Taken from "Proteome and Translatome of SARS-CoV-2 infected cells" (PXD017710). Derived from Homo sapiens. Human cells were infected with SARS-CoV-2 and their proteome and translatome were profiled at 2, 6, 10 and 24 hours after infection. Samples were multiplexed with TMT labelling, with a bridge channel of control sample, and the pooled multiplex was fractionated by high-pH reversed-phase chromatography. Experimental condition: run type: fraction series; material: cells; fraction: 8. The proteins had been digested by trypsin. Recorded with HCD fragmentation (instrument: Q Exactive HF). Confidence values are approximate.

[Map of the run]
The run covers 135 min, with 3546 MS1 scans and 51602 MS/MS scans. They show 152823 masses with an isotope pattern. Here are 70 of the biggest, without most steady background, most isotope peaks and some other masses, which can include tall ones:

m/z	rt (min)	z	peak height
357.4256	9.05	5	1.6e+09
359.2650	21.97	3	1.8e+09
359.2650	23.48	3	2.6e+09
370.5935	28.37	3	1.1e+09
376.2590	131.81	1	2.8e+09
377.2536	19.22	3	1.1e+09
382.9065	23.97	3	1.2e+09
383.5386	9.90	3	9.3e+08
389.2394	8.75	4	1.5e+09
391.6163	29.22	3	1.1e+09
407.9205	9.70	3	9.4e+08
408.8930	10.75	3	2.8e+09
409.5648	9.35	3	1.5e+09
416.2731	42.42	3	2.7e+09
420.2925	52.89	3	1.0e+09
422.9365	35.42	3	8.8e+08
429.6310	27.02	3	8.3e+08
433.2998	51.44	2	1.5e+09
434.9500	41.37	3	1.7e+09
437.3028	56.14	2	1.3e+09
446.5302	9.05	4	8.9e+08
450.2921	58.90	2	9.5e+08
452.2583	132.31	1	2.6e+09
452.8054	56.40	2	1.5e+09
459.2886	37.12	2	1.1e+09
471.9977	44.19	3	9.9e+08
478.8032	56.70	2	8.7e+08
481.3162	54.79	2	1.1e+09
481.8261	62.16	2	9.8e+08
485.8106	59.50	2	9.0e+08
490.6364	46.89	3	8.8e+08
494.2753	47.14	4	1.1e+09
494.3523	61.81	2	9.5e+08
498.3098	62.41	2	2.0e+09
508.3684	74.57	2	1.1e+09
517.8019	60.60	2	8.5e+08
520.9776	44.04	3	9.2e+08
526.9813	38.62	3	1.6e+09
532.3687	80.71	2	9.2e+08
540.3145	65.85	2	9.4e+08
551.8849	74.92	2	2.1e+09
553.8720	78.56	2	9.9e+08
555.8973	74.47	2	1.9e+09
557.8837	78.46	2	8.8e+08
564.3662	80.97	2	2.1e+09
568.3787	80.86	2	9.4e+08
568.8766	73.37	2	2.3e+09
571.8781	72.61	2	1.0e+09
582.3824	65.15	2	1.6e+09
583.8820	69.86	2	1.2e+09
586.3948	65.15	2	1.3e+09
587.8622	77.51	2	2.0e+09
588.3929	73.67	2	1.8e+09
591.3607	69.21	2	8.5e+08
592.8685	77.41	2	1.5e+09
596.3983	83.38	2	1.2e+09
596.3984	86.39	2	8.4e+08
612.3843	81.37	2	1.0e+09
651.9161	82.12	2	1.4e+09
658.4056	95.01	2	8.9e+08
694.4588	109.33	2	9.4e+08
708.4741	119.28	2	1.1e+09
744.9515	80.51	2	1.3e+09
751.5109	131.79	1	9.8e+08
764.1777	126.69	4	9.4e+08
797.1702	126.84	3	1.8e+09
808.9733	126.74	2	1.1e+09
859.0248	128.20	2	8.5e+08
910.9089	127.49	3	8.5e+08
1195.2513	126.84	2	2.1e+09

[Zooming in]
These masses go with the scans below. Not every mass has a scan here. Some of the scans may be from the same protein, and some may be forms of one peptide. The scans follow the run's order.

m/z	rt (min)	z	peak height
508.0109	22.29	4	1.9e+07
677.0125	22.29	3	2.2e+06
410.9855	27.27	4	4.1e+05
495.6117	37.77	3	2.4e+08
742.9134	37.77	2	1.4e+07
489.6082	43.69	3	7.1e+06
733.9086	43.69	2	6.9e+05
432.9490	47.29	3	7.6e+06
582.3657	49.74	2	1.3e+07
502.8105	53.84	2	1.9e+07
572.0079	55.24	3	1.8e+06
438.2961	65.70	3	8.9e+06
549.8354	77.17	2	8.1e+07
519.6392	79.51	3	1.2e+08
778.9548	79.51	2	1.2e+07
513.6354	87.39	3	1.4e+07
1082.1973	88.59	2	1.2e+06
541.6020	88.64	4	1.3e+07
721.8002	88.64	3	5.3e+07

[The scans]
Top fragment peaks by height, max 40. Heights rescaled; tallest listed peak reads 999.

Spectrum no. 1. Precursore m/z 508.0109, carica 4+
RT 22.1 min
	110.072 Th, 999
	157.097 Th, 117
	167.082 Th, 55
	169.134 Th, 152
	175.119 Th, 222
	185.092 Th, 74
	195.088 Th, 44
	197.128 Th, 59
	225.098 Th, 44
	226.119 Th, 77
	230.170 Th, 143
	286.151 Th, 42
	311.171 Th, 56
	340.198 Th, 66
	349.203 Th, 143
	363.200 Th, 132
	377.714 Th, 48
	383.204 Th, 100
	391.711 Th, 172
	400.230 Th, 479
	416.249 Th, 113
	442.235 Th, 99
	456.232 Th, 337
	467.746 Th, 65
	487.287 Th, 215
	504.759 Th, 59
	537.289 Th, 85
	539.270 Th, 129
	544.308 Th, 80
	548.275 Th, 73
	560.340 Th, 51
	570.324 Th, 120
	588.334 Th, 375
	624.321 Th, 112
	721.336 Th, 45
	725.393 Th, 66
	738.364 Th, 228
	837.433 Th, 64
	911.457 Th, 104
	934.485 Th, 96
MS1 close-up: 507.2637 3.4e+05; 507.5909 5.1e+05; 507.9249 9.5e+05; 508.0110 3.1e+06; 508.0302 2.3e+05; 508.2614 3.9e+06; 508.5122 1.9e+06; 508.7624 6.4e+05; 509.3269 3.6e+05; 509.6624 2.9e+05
Annotation: 175.119 -> y1, 400.230 -> y3, 537.289 -> y4, 624.321 -> y5, 738.364 -> y6, 837.433 -> y7, 934.485 -> y8, 467.746 -> y8++, 416.249 -> b1, 487.287 -> b2, 588.334 -> b3, 725.393 -> b4, 363.200 -> b4++, 391.711 -> b5++, 911.457 -> b6, 456.232 -> b6++, 504.759 -> b7++, 548.275 -> b8++, 286.151 -> y2-NH3, 383.204 -> y3-NH3, 570.324 -> b3-H2O, 539.270 -> b8-H2O++, 560.340 -> a3, 157.097 -> PS-CO internal, 167.082 -> PS-H2O internal, 169.134 -> PV-CO internal, 185.092 -> PS internal, 195.088 -> HG internal, 197.128 -> PV internal, 225.098 -> SH internal, 226.119 -> PQ internal, 311.171 -> PVN internal, 110.072 -> immonium H, 230.170 -> whole tag
Top candidate: (+229.16)-WATHGEPSPVNSHPQR, probability 0.99
From: Glutamine--fructose-6-phosphate aminotransferase [isomerizing] 1 (GFPT1, Q06210)

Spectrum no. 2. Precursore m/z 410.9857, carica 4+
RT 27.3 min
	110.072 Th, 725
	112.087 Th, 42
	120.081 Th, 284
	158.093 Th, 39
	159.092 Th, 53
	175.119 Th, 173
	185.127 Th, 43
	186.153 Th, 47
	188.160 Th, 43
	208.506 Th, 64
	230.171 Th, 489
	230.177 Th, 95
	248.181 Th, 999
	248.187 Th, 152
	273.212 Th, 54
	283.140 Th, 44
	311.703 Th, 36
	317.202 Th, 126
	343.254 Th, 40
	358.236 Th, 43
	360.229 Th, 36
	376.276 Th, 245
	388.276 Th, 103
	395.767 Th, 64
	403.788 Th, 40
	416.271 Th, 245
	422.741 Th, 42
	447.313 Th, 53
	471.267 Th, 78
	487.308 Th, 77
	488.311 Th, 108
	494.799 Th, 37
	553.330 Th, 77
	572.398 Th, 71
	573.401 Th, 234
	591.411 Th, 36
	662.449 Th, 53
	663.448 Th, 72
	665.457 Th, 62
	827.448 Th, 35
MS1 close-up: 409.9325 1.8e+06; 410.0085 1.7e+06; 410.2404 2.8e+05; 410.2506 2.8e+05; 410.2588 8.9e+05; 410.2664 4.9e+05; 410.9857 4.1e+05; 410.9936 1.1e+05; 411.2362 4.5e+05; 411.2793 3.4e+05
Annotation: 175.119 -> y1, 422.741 -> y8++, 471.267 -> y9++, 317.202 -> b1, 416.271 -> b2, 553.330 -> b3, 158.093 -> y1-NH3, 827.448 -> y8-NH3, 388.276 -> a2, 283.140 -> PGQ internal, 110.072 -> immonium H, 112.087 -> immonium R-NH3, 120.081 -> immonium F, 230.171 -> whole tag
Top candidate: (+229.16)-SVHFPGQAVGTRR, probability 0.99
From: Glutamine--fructose-6-phosphate aminotransferase [isomerizing] 1 (GFPT1, Q06210)

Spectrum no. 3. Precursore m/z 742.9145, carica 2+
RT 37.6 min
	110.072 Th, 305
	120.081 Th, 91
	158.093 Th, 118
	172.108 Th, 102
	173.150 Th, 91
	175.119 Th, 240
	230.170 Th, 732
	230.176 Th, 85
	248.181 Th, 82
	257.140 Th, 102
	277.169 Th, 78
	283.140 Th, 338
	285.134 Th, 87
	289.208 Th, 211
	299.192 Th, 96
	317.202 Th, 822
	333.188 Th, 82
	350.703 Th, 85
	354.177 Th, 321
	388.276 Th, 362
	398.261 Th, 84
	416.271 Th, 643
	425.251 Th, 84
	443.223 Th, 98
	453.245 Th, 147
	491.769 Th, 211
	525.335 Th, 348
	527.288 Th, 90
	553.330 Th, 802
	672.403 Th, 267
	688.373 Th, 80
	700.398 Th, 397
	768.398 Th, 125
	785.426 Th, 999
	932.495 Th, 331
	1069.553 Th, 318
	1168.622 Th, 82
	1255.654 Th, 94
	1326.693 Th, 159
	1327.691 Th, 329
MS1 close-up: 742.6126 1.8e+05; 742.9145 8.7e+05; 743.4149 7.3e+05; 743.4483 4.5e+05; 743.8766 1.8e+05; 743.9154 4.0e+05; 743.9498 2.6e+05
Relative to scan 2, this peptide measures about 156.10 Da lighter. Shared peaks include scan 2's b1, b2, b3 and y1.
Annotation: 175.119 -> y1, 333.188 -> y3, 688.373 -> y7, 785.426 -> y8, 932.495 -> y9, 1069.553 -> y10, 1168.622 -> y11, 317.202 -> b1, 416.271 -> b2, 553.330 -> b3, 700.398 -> b4, 491.769 -> b7++, 527.288 -> b8++, 158.093 -> y1-NH3, 768.398 -> y8-NH3, 398.261 -> b2-H2O, 289.208 -> a1, 388.276 -> a2, 525.335 -> a3, 672.403 -> a4, 257.140 -> HF-CO internal, 283.140 -> PGQ internal, 285.134 -> HF internal, 354.177 -> PGQA internal, 453.245 -> PGQAV internal, 110.072 -> immonium H, 120.081 -> immonium F, 230.170 -> whole tag
Top candidate: (+229.16)-SVHFPGQAVGTR, probability 0.99
From: Glutamine--fructose-6-phosphate aminotransferase [isomerizing] 1 (GFPT1, Q06210)

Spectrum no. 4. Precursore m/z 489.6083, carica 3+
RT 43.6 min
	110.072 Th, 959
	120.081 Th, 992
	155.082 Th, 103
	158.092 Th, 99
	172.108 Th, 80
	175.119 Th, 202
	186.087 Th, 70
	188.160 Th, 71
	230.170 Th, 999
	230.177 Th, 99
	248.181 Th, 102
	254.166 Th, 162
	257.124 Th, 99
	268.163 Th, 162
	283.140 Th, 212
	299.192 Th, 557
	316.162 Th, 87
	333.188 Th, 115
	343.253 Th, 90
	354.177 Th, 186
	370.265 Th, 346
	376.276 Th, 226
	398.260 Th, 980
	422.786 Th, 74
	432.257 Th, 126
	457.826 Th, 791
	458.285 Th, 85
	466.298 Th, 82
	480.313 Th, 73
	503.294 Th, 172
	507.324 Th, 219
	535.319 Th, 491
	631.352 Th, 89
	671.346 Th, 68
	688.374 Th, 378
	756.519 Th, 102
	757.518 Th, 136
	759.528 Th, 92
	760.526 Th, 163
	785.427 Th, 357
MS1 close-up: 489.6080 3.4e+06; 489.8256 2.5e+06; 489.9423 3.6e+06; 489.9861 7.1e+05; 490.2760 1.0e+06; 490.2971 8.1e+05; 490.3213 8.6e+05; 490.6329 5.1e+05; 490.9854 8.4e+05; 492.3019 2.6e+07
Compared with scan 3, the neutral mass is about 18.01 Da lighter. Recurring here: that scan's y1, y3, y7 and y8. Shifted by that mass: that scan's b1 to 299.192, b2 to 398.260, b3 to 535.319.
Annotation: 175.119 -> y1, 333.188 -> y3, 432.257 -> y4, 503.294 -> y5, 631.352 -> y6, 688.374 -> y7, 785.427 -> y8, 299.192 -> b1, 398.260 -> b2, 535.319 -> b3, 268.163 -> b3++, 158.092 -> y1-NH3, 316.162 -> y3-NH3, 671.346 -> y7-NH3, 370.265 -> a2, 507.324 -> a3, 155.082 -> PG internal, 186.087 -> GQ internal, 257.124 -> GQA internal, 283.140 -> PGQ internal, 354.177 -> PGQA internal, 110.072 -> immonium H, 120.081 -> immonium F, 230.170 -> whole tag
Top candidate: (+229.16)-S(-18.01)VHFPGQAVGTR, probability 0.90
From: Glutamine--fructose-6-phosphate aminotransferase [isomerizing] 1 (GFPT1, Q06210)

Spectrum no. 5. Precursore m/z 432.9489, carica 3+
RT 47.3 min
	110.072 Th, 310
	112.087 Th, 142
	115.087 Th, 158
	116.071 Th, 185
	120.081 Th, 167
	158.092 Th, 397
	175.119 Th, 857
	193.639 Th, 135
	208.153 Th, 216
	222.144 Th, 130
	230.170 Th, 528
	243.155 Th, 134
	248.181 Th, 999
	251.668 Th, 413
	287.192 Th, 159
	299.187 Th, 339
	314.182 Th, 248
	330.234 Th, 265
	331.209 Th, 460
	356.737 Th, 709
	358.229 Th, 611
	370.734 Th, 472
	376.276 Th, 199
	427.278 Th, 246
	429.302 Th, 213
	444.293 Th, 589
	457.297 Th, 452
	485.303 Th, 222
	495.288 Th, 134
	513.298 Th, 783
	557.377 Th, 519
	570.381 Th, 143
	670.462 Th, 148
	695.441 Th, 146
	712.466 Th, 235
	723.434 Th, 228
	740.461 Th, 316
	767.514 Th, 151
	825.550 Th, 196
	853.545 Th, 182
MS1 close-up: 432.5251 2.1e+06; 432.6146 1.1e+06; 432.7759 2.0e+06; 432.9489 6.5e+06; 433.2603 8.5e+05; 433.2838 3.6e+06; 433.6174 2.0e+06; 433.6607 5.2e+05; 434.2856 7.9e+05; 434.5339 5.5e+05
Annotation: 175.119 -> y1, 331.209 -> y3, 444.293 -> y4, 557.377 -> y5, 670.462 -> y6, 767.514 -> y7, 193.639 -> b1++, 740.461 -> b5, 370.734 -> b5++, 853.545 -> b6, 427.278 -> b6++, 158.092 -> y1-NH3, 314.182 -> y3-NH3, 513.298 -> b3-NH3, 723.434 -> b5-NH3, 712.466 -> a5, 825.550 -> a6, 112.087 -> immonium R-NH3, 230.170 -> whole tag
Top candidate: (+229.16)-RGSPLLIGVR, probability 0.99
From: Glutamine--fructose-6-phosphate aminotransferase [isomerizing] 1 (GFPT1, Q06210) (or a close relative)

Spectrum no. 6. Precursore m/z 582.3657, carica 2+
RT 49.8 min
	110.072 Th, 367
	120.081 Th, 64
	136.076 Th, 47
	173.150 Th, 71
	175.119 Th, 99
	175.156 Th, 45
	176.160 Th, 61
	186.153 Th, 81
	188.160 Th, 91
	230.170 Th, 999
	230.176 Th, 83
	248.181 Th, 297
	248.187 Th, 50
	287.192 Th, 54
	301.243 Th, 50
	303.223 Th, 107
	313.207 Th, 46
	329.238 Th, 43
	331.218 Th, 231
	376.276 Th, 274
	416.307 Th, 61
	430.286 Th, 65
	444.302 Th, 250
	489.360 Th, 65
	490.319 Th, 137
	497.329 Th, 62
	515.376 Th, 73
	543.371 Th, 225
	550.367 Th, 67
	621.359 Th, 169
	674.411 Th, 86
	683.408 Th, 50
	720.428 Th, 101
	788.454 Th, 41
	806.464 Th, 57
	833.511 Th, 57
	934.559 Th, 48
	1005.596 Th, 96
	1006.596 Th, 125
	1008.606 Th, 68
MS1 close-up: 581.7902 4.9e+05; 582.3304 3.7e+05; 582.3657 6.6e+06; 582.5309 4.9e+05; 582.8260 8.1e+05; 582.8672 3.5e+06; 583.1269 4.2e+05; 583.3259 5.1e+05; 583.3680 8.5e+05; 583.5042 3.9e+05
Annotation: 376.276 -> y1, 490.319 -> y3, 833.511 -> y6, 331.218 -> b1, 430.286 -> b2, 674.411 -> b4, 788.454 -> b6, 303.223 -> a1, 230.170 -> whole tag
Top candidate: (+229.16)-TVMIGGK(+229.16), probability 0.45; or (+229.16)-TVIMGGK(+229.16), probability 0.45
The order of two neighbouring residues is in doubt.
From: Glycogen phosphorylase, brain form (PYGB, P11216) (or a close relative), if the peptide is right

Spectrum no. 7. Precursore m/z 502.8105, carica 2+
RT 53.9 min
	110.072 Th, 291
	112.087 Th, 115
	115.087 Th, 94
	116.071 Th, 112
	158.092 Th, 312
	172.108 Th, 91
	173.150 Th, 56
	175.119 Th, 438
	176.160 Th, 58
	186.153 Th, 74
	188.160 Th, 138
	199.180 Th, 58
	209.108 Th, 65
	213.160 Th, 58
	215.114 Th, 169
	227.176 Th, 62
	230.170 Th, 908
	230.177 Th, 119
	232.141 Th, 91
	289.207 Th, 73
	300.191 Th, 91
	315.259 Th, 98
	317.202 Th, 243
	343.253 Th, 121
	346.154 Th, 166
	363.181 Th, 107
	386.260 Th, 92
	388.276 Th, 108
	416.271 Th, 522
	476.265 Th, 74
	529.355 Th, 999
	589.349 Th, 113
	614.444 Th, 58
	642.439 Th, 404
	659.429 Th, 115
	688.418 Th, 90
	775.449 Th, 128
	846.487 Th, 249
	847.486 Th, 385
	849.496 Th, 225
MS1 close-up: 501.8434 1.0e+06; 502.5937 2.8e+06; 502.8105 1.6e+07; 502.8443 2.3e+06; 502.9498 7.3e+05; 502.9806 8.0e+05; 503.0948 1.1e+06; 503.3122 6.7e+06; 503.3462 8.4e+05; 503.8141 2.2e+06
Annotation: 175.119 -> y1, 232.141 -> y2, 363.181 -> y3, 476.265 -> y4, 589.349 -> y5, 688.418 -> y6, 317.202 -> b1, 416.271 -> b2, 529.355 -> b3, 642.439 -> b4, 158.092 -> y1-NH3, 215.114 -> y2-NH3, 346.154 -> y3-NH3, 289.207 -> a1, 388.276 -> a2, 614.444 -> a4, 199.180 -> LI-CO internal, 213.160 -> VL internal, 227.176 -> LI internal, 112.087 -> immonium R-NH3, 230.170 -> whole tag
Top candidate: (+229.16)-SVLIMGR, probability 0.99
From: Glutamine--fructose-6-phosphate aminotransferase [isomerizing] 1 (GFPT1, Q06210)

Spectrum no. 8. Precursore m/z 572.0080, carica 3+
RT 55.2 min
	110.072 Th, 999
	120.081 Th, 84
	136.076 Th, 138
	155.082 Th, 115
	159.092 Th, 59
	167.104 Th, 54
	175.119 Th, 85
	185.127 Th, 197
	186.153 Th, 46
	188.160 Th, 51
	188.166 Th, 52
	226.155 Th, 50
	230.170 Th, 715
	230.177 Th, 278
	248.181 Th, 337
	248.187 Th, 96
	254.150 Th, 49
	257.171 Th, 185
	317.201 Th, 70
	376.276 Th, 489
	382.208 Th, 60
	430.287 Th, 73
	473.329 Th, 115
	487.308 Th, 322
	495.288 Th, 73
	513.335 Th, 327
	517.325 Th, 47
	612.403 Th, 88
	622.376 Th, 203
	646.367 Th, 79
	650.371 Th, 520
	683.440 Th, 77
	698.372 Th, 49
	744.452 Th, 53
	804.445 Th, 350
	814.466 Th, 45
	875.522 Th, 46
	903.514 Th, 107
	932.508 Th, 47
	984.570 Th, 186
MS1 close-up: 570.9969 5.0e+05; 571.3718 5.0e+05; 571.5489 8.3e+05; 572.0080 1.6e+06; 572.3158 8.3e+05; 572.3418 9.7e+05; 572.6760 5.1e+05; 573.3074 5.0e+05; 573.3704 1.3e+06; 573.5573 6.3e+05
Annotation: 376.276 -> y1, 513.335 -> y2, 257.171 -> y2++, 612.403 -> y3, 683.440 -> y4, 317.201 -> b1, 430.287 -> b2, 487.308 -> b3, 650.371 -> b4, 804.445 -> b6, 903.514 -> b7, 622.376 -> a4, 875.522 -> a7, 155.082 -> PG internal, 254.150 -> PGV internal, 382.208 -> PGVQ internal, 110.072 -> immonium H, 136.076 -> immonium Y, 230.170 -> whole tag
Top candidate: (+229.16)-SLGYPGVQAVHK(+229.16), probability 0.99
From: Macrophage scavenger receptor types I and II (MSR1, P21757)

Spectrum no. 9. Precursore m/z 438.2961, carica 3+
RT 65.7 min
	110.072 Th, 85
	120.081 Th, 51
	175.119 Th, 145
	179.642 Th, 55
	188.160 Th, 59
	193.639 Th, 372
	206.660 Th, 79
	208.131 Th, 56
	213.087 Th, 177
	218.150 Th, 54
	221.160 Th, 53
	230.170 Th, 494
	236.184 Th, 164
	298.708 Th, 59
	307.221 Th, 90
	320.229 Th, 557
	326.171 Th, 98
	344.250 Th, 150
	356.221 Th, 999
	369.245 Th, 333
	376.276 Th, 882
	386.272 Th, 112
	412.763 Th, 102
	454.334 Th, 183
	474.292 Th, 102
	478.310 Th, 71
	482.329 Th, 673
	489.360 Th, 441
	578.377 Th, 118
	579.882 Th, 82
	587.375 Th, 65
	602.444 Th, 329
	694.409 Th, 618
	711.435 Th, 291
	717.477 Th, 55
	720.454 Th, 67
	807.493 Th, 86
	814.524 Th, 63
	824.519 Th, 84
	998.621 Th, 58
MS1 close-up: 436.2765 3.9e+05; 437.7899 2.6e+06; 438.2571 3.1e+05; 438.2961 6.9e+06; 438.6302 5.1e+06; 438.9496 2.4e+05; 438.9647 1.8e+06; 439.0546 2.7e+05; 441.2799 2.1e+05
Annotation: 376.276 -> y1, 489.360 -> y2, 602.444 -> y3, 717.477 -> y4, 814.524 -> y5, 386.272 -> b1, 193.639 -> b1++, 298.708 -> b3++, 711.435 -> b4, 356.221 -> b4++, 824.519 -> b5, 412.763 -> b5++, 482.329 -> b2-NH3, 694.409 -> b4-NH3, 807.493 -> b5-NH3, 213.087 -> PD internal, 326.171 -> LPD internal, 230.170 -> whole tag
Top candidate: (+229.16)-RLPDLIK(+229.16), probability 0.99
From: Glutamine--fructose-6-phosphate aminotransferase [isomerizing] 1 (GFPT1, Q06210)

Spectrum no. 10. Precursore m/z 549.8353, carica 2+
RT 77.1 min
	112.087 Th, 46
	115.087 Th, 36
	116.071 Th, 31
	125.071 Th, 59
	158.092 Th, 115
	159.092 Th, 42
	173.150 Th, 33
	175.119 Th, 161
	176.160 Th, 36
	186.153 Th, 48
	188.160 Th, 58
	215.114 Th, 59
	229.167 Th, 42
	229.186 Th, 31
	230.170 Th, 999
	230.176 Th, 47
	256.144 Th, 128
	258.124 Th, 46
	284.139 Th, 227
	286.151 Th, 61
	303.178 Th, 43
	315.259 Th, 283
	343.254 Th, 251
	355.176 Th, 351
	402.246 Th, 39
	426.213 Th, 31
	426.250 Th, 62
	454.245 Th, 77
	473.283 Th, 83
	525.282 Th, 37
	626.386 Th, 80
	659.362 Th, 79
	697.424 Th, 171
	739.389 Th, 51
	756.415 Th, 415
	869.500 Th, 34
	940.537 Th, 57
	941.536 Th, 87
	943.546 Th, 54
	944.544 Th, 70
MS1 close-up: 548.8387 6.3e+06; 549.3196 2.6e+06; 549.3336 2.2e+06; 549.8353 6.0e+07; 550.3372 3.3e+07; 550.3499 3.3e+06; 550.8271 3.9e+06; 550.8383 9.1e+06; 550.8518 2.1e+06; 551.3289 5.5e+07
Annotation: 175.119 -> y1, 303.178 -> y3, 402.246 -> y4, 473.283 -> y5, 659.362 -> y6, 756.415 -> y7, 343.254 -> b1, 626.386 -> b3, 697.424 -> b4, 158.092 -> y1-NH3, 215.114 -> y2-NH3, 286.151 -> y3-NH3, 739.389 -> y7-NH3, 315.259 -> a1, 256.144 -> PW-CO internal, 258.124 -> WA internal, 284.139 -> PW internal, 355.176 -> PWA internal, 454.245 -> PWAV internal, 525.282 -> PWAVA internal, 112.087 -> immonium R-NH3, 159.092 -> immonium W, 230.170 -> whole tag
Top candidate: (+229.16)-LPWAVAGR, probability 0.99
From: Saccharopine dehydrogenase-like oxidoreductase (SCCPDH, Q8NBX0)

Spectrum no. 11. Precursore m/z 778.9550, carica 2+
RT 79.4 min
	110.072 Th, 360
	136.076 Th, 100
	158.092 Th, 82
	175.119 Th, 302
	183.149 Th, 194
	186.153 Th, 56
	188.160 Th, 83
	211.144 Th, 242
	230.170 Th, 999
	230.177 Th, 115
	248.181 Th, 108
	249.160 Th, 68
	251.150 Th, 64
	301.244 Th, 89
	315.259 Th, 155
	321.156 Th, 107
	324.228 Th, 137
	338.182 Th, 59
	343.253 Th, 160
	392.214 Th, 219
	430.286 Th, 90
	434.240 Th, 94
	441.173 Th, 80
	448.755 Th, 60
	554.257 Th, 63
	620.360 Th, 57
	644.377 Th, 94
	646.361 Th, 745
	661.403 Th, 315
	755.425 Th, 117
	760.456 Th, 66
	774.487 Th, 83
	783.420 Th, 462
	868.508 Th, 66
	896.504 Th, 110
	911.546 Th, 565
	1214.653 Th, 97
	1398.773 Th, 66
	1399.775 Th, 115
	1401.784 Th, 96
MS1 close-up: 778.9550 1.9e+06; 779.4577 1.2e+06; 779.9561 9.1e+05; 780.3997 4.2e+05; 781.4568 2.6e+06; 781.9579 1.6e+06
Annotation: 175.119 -> y1, 338.182 -> y2, 661.403 -> y5, 774.487 -> y6, 911.546 -> y7, 1214.653 -> y10, 343.253 -> b1, 430.286 -> b2, 646.361 -> b4, 783.420 -> b5, 392.214 -> b5++, 896.504 -> b6, 448.755 -> b6++, 158.092 -> y1-NH3, 321.156 -> y2-NH3, 434.240 -> y3-NH3, 644.377 -> y5-NH3, 315.259 -> a1, 755.425 -> a5, 868.508 -> a6, 183.149 -> IP-CO internal, 211.144 -> IP internal, 251.150 -> HI internal, 324.228 -> IPI internal, 441.173 -> STDH internal, 110.072 -> immonium H, 136.076 -> immonium Y, 230.170 -> whole tag
Top candidate: (+229.16)-LSTDHIPILYR, probability 0.99
From: Glutamine--fructose-6-phosphate aminotransferase [isomerizing] 1 (GFPT1, Q06210)

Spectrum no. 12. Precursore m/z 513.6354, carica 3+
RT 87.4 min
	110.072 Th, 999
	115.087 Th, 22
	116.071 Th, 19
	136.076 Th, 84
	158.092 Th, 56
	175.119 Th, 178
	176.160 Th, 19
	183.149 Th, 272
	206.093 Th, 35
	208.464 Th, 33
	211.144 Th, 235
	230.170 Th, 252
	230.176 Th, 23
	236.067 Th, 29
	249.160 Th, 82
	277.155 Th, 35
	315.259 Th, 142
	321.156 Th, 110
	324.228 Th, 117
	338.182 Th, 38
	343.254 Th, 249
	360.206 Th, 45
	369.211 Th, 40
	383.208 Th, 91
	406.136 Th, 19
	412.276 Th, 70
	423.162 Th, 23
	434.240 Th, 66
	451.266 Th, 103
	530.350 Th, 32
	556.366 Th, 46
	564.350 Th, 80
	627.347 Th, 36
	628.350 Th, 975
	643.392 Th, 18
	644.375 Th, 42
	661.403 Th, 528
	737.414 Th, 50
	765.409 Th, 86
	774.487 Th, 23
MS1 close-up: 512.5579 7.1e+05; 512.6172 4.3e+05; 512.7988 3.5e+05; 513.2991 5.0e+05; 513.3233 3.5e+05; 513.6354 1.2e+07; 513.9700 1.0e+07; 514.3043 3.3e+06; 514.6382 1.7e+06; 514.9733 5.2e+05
Compared with scan 11, the neutral mass is about 18.01 Da lighter. The peaks in common include that scan's b1, y1, y2, y5 and y6. Shifted by that mass, divided by the ion's charge: scan 11's b2 to 412.276, b4 to 628.350, b5 to 765.409, b5++ to 383.208.
Annotation: 175.119 -> y1, 338.182 -> y2, 451.266 -> y3, 564.350 -> y4, 661.403 -> y5, 774.487 -> y6, 343.254 -> b1, 412.276 -> b2, 628.350 -> b4, 765.409 -> b5, 383.208 -> b5++, 158.092 -> y1-NH3, 321.156 -> y2-NH3, 434.240 -> y3-NH3, 644.375 -> y5-NH3, 315.259 -> a1, 737.414 -> a5, 183.149 -> IP-CO internal, 211.144 -> IP internal, 249.160 -> LY-CO internal, 277.155 -> LY internal, 324.228 -> IPI internal, 423.162 -> S(-18.01)TDH internal, 110.072 -> immonium H, 136.076 -> immonium Y, 230.170 -> whole tag
Top candidate: (+229.16)-LS(-18.01)TDHIPILYR, probability 0.80; or (+229.16)-LST(-18.01)DHIPILYR, probability 0.05
Same sequence; the site is what is uncertain.
From: Glutamine--fructose-6-phosphate aminotransferase [isomerizing] 1 (GFPT1, Q06210)

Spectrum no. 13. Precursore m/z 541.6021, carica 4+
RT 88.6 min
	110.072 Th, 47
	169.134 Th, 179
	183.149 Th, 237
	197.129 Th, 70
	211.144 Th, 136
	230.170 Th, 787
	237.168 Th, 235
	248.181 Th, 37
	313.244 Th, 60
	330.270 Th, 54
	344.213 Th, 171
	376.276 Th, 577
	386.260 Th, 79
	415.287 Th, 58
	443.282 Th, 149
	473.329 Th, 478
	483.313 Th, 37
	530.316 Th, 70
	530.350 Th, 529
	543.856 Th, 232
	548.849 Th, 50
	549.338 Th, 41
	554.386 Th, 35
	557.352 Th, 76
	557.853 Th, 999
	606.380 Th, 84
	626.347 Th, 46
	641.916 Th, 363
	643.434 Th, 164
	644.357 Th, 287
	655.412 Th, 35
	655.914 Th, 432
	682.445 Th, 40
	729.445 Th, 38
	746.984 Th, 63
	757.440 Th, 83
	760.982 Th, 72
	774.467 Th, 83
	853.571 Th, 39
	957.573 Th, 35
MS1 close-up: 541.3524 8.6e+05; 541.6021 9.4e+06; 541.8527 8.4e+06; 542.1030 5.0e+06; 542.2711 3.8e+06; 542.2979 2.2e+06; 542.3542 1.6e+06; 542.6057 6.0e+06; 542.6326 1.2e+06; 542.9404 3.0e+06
Annotation: 376.276 -> y1, 473.329 -> y2, 237.168 -> y2++, 530.350 -> y3, 643.434 -> y4, 853.571 -> y6, 344.213 -> b1, 443.282 -> b2, 530.316 -> b3, 644.357 -> b4, 757.440 -> b5, 557.853 -> b6++, 606.380 -> b7++, 655.914 -> b8++, 760.982 -> b10++, 626.347 -> b4-H2O, 548.849 -> b6-H2O++, 549.338 -> b6-NH3++, 415.287 -> a2, 729.445 -> a5, 169.134 -> PV-CO internal, 183.149 -> PL-CO internal, 197.129 -> PV internal, 211.144 -> PL internal, 554.386 -> K(+229.16)PV internal, 682.445 -> NLK(+229.16)P internal, 230.170 -> whole tag
Top candidate: (+229.16)-NVSNLK(+229.16)PVPLIGPK(+229.16), probability 0.99
From: Saccharopine dehydrogenase-like oxidoreductase (SCCPDH, Q8NBX0)

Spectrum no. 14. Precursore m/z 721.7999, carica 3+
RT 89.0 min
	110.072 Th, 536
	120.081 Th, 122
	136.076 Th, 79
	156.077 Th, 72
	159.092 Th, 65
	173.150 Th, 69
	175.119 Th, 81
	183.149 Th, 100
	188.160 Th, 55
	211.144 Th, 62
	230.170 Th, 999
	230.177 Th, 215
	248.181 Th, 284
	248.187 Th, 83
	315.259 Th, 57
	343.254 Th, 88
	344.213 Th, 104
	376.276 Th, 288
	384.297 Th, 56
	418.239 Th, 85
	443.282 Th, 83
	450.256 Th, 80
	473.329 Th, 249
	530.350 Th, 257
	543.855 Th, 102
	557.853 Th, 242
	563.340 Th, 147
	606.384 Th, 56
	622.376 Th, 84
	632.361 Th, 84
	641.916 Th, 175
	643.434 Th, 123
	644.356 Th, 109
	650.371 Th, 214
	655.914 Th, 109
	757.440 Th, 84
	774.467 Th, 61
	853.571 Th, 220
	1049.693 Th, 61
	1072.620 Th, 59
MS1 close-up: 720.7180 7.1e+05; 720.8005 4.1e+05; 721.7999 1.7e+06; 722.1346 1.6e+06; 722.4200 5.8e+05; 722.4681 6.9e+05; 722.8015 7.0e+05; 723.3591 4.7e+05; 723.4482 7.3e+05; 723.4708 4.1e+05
The same neutral mass as scan 13, at another charge and at about the same time. The peaks in common include that scan's b6++, b7++, b8++, y1, y2, y3, y4 and y6.
Annotation: 376.276 -> y1, 473.329 -> y2, 530.350 -> y3, 643.434 -> y4, 853.571 -> y6, 1049.693 -> y8, 344.213 -> b1, 443.282 -> b2, 644.356 -> b4, 757.440 -> b5, 557.853 -> b6++, 606.384 -> b7++, 655.914 -> b8++, 230.170 -> whole tag
Top candidate: (+229.16)-NVSNLK(+229.16)PVPLIGPK(+229.16), probability 0.99
From: Saccharopine dehydrogenase-like oxidoreductase (SCCPDH, Q8NBX0)

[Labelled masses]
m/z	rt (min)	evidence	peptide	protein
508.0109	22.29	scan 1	(+229.16)-WATHGEPSPVNSHPQR	GFPT1
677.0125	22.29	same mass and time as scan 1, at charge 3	(+229.16)-WATHGEPSPVNSHPQR	GFPT1
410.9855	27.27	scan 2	(+229.16)-SVHFPGQAVGTRR	GFPT1
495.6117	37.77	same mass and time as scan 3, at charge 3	(+229.16)-SVHFPGQAVGTR	GFPT1
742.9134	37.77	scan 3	(+229.16)-SVHFPGQAVGTR	GFPT1
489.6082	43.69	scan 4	(+229.16)-S(-18.01)VHFPGQAVGTR	GFPT1
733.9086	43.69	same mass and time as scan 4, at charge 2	(+229.16)-S(-18.01)VHFPGQAVGTR	GFPT1
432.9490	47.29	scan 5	(+229.16)-RGSPLLIGVR	GFPT1 (or a close relative)
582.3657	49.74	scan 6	(+229.16)-TVMIGGK(+229.16) (only a guess)	PYGB (or a close relative), if the peptide is right
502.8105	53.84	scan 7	(+229.16)-SVLIMGR	GFPT1
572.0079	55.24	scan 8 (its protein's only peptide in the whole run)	(+229.16)-SLGYPGVQAVHK(+229.16)	MSR1 (rests on one peptide)
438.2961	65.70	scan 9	(+229.16)-RLPDLIK(+229.16)	GFPT1
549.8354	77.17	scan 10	(+229.16)-LPWAVAGR	SCCPDH
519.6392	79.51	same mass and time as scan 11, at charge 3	(+229.16)-LSTDHIPILYR	GFPT1
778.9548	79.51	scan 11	(+229.16)-LSTDHIPILYR	GFPT1
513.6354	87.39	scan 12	(+229.16)-LS(-18.01)TDHIPILYR (site uncertain)	GFPT1
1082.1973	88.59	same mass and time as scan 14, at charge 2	(+229.16)-NVSNLK(+229.16)PVPLIGPK(+229.16)	SCCPDH
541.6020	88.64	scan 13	(+229.16)-NVSNLK(+229.16)PVPLIGPK(+229.16)	SCCPDH
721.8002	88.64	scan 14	(+229.16)-NVSNLK(+229.16)PVPLIGPK(+229.16)	SCCPDH

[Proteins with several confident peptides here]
- Scans 1, 2, 3, 4, 5, 7, 9, 11 and 12: 7 peptides of Glutamine--fructose-6-phosphate aminotransferase [isomerizing] 1 (GFPT1, Q06210). These scans cover residues 96-111, 191-212, 217-227, 530-536 and 557-563 of its 699 residues. 1 of the peptides could also come from a close relative.
- Scans 10, 13 and 14: 2 peptides of Saccharopine dehydrogenase-like oxidoreductase (SCCPDH, Q8NBX0). These scans cover residues 40-47 and 215-228 of its 429 residues.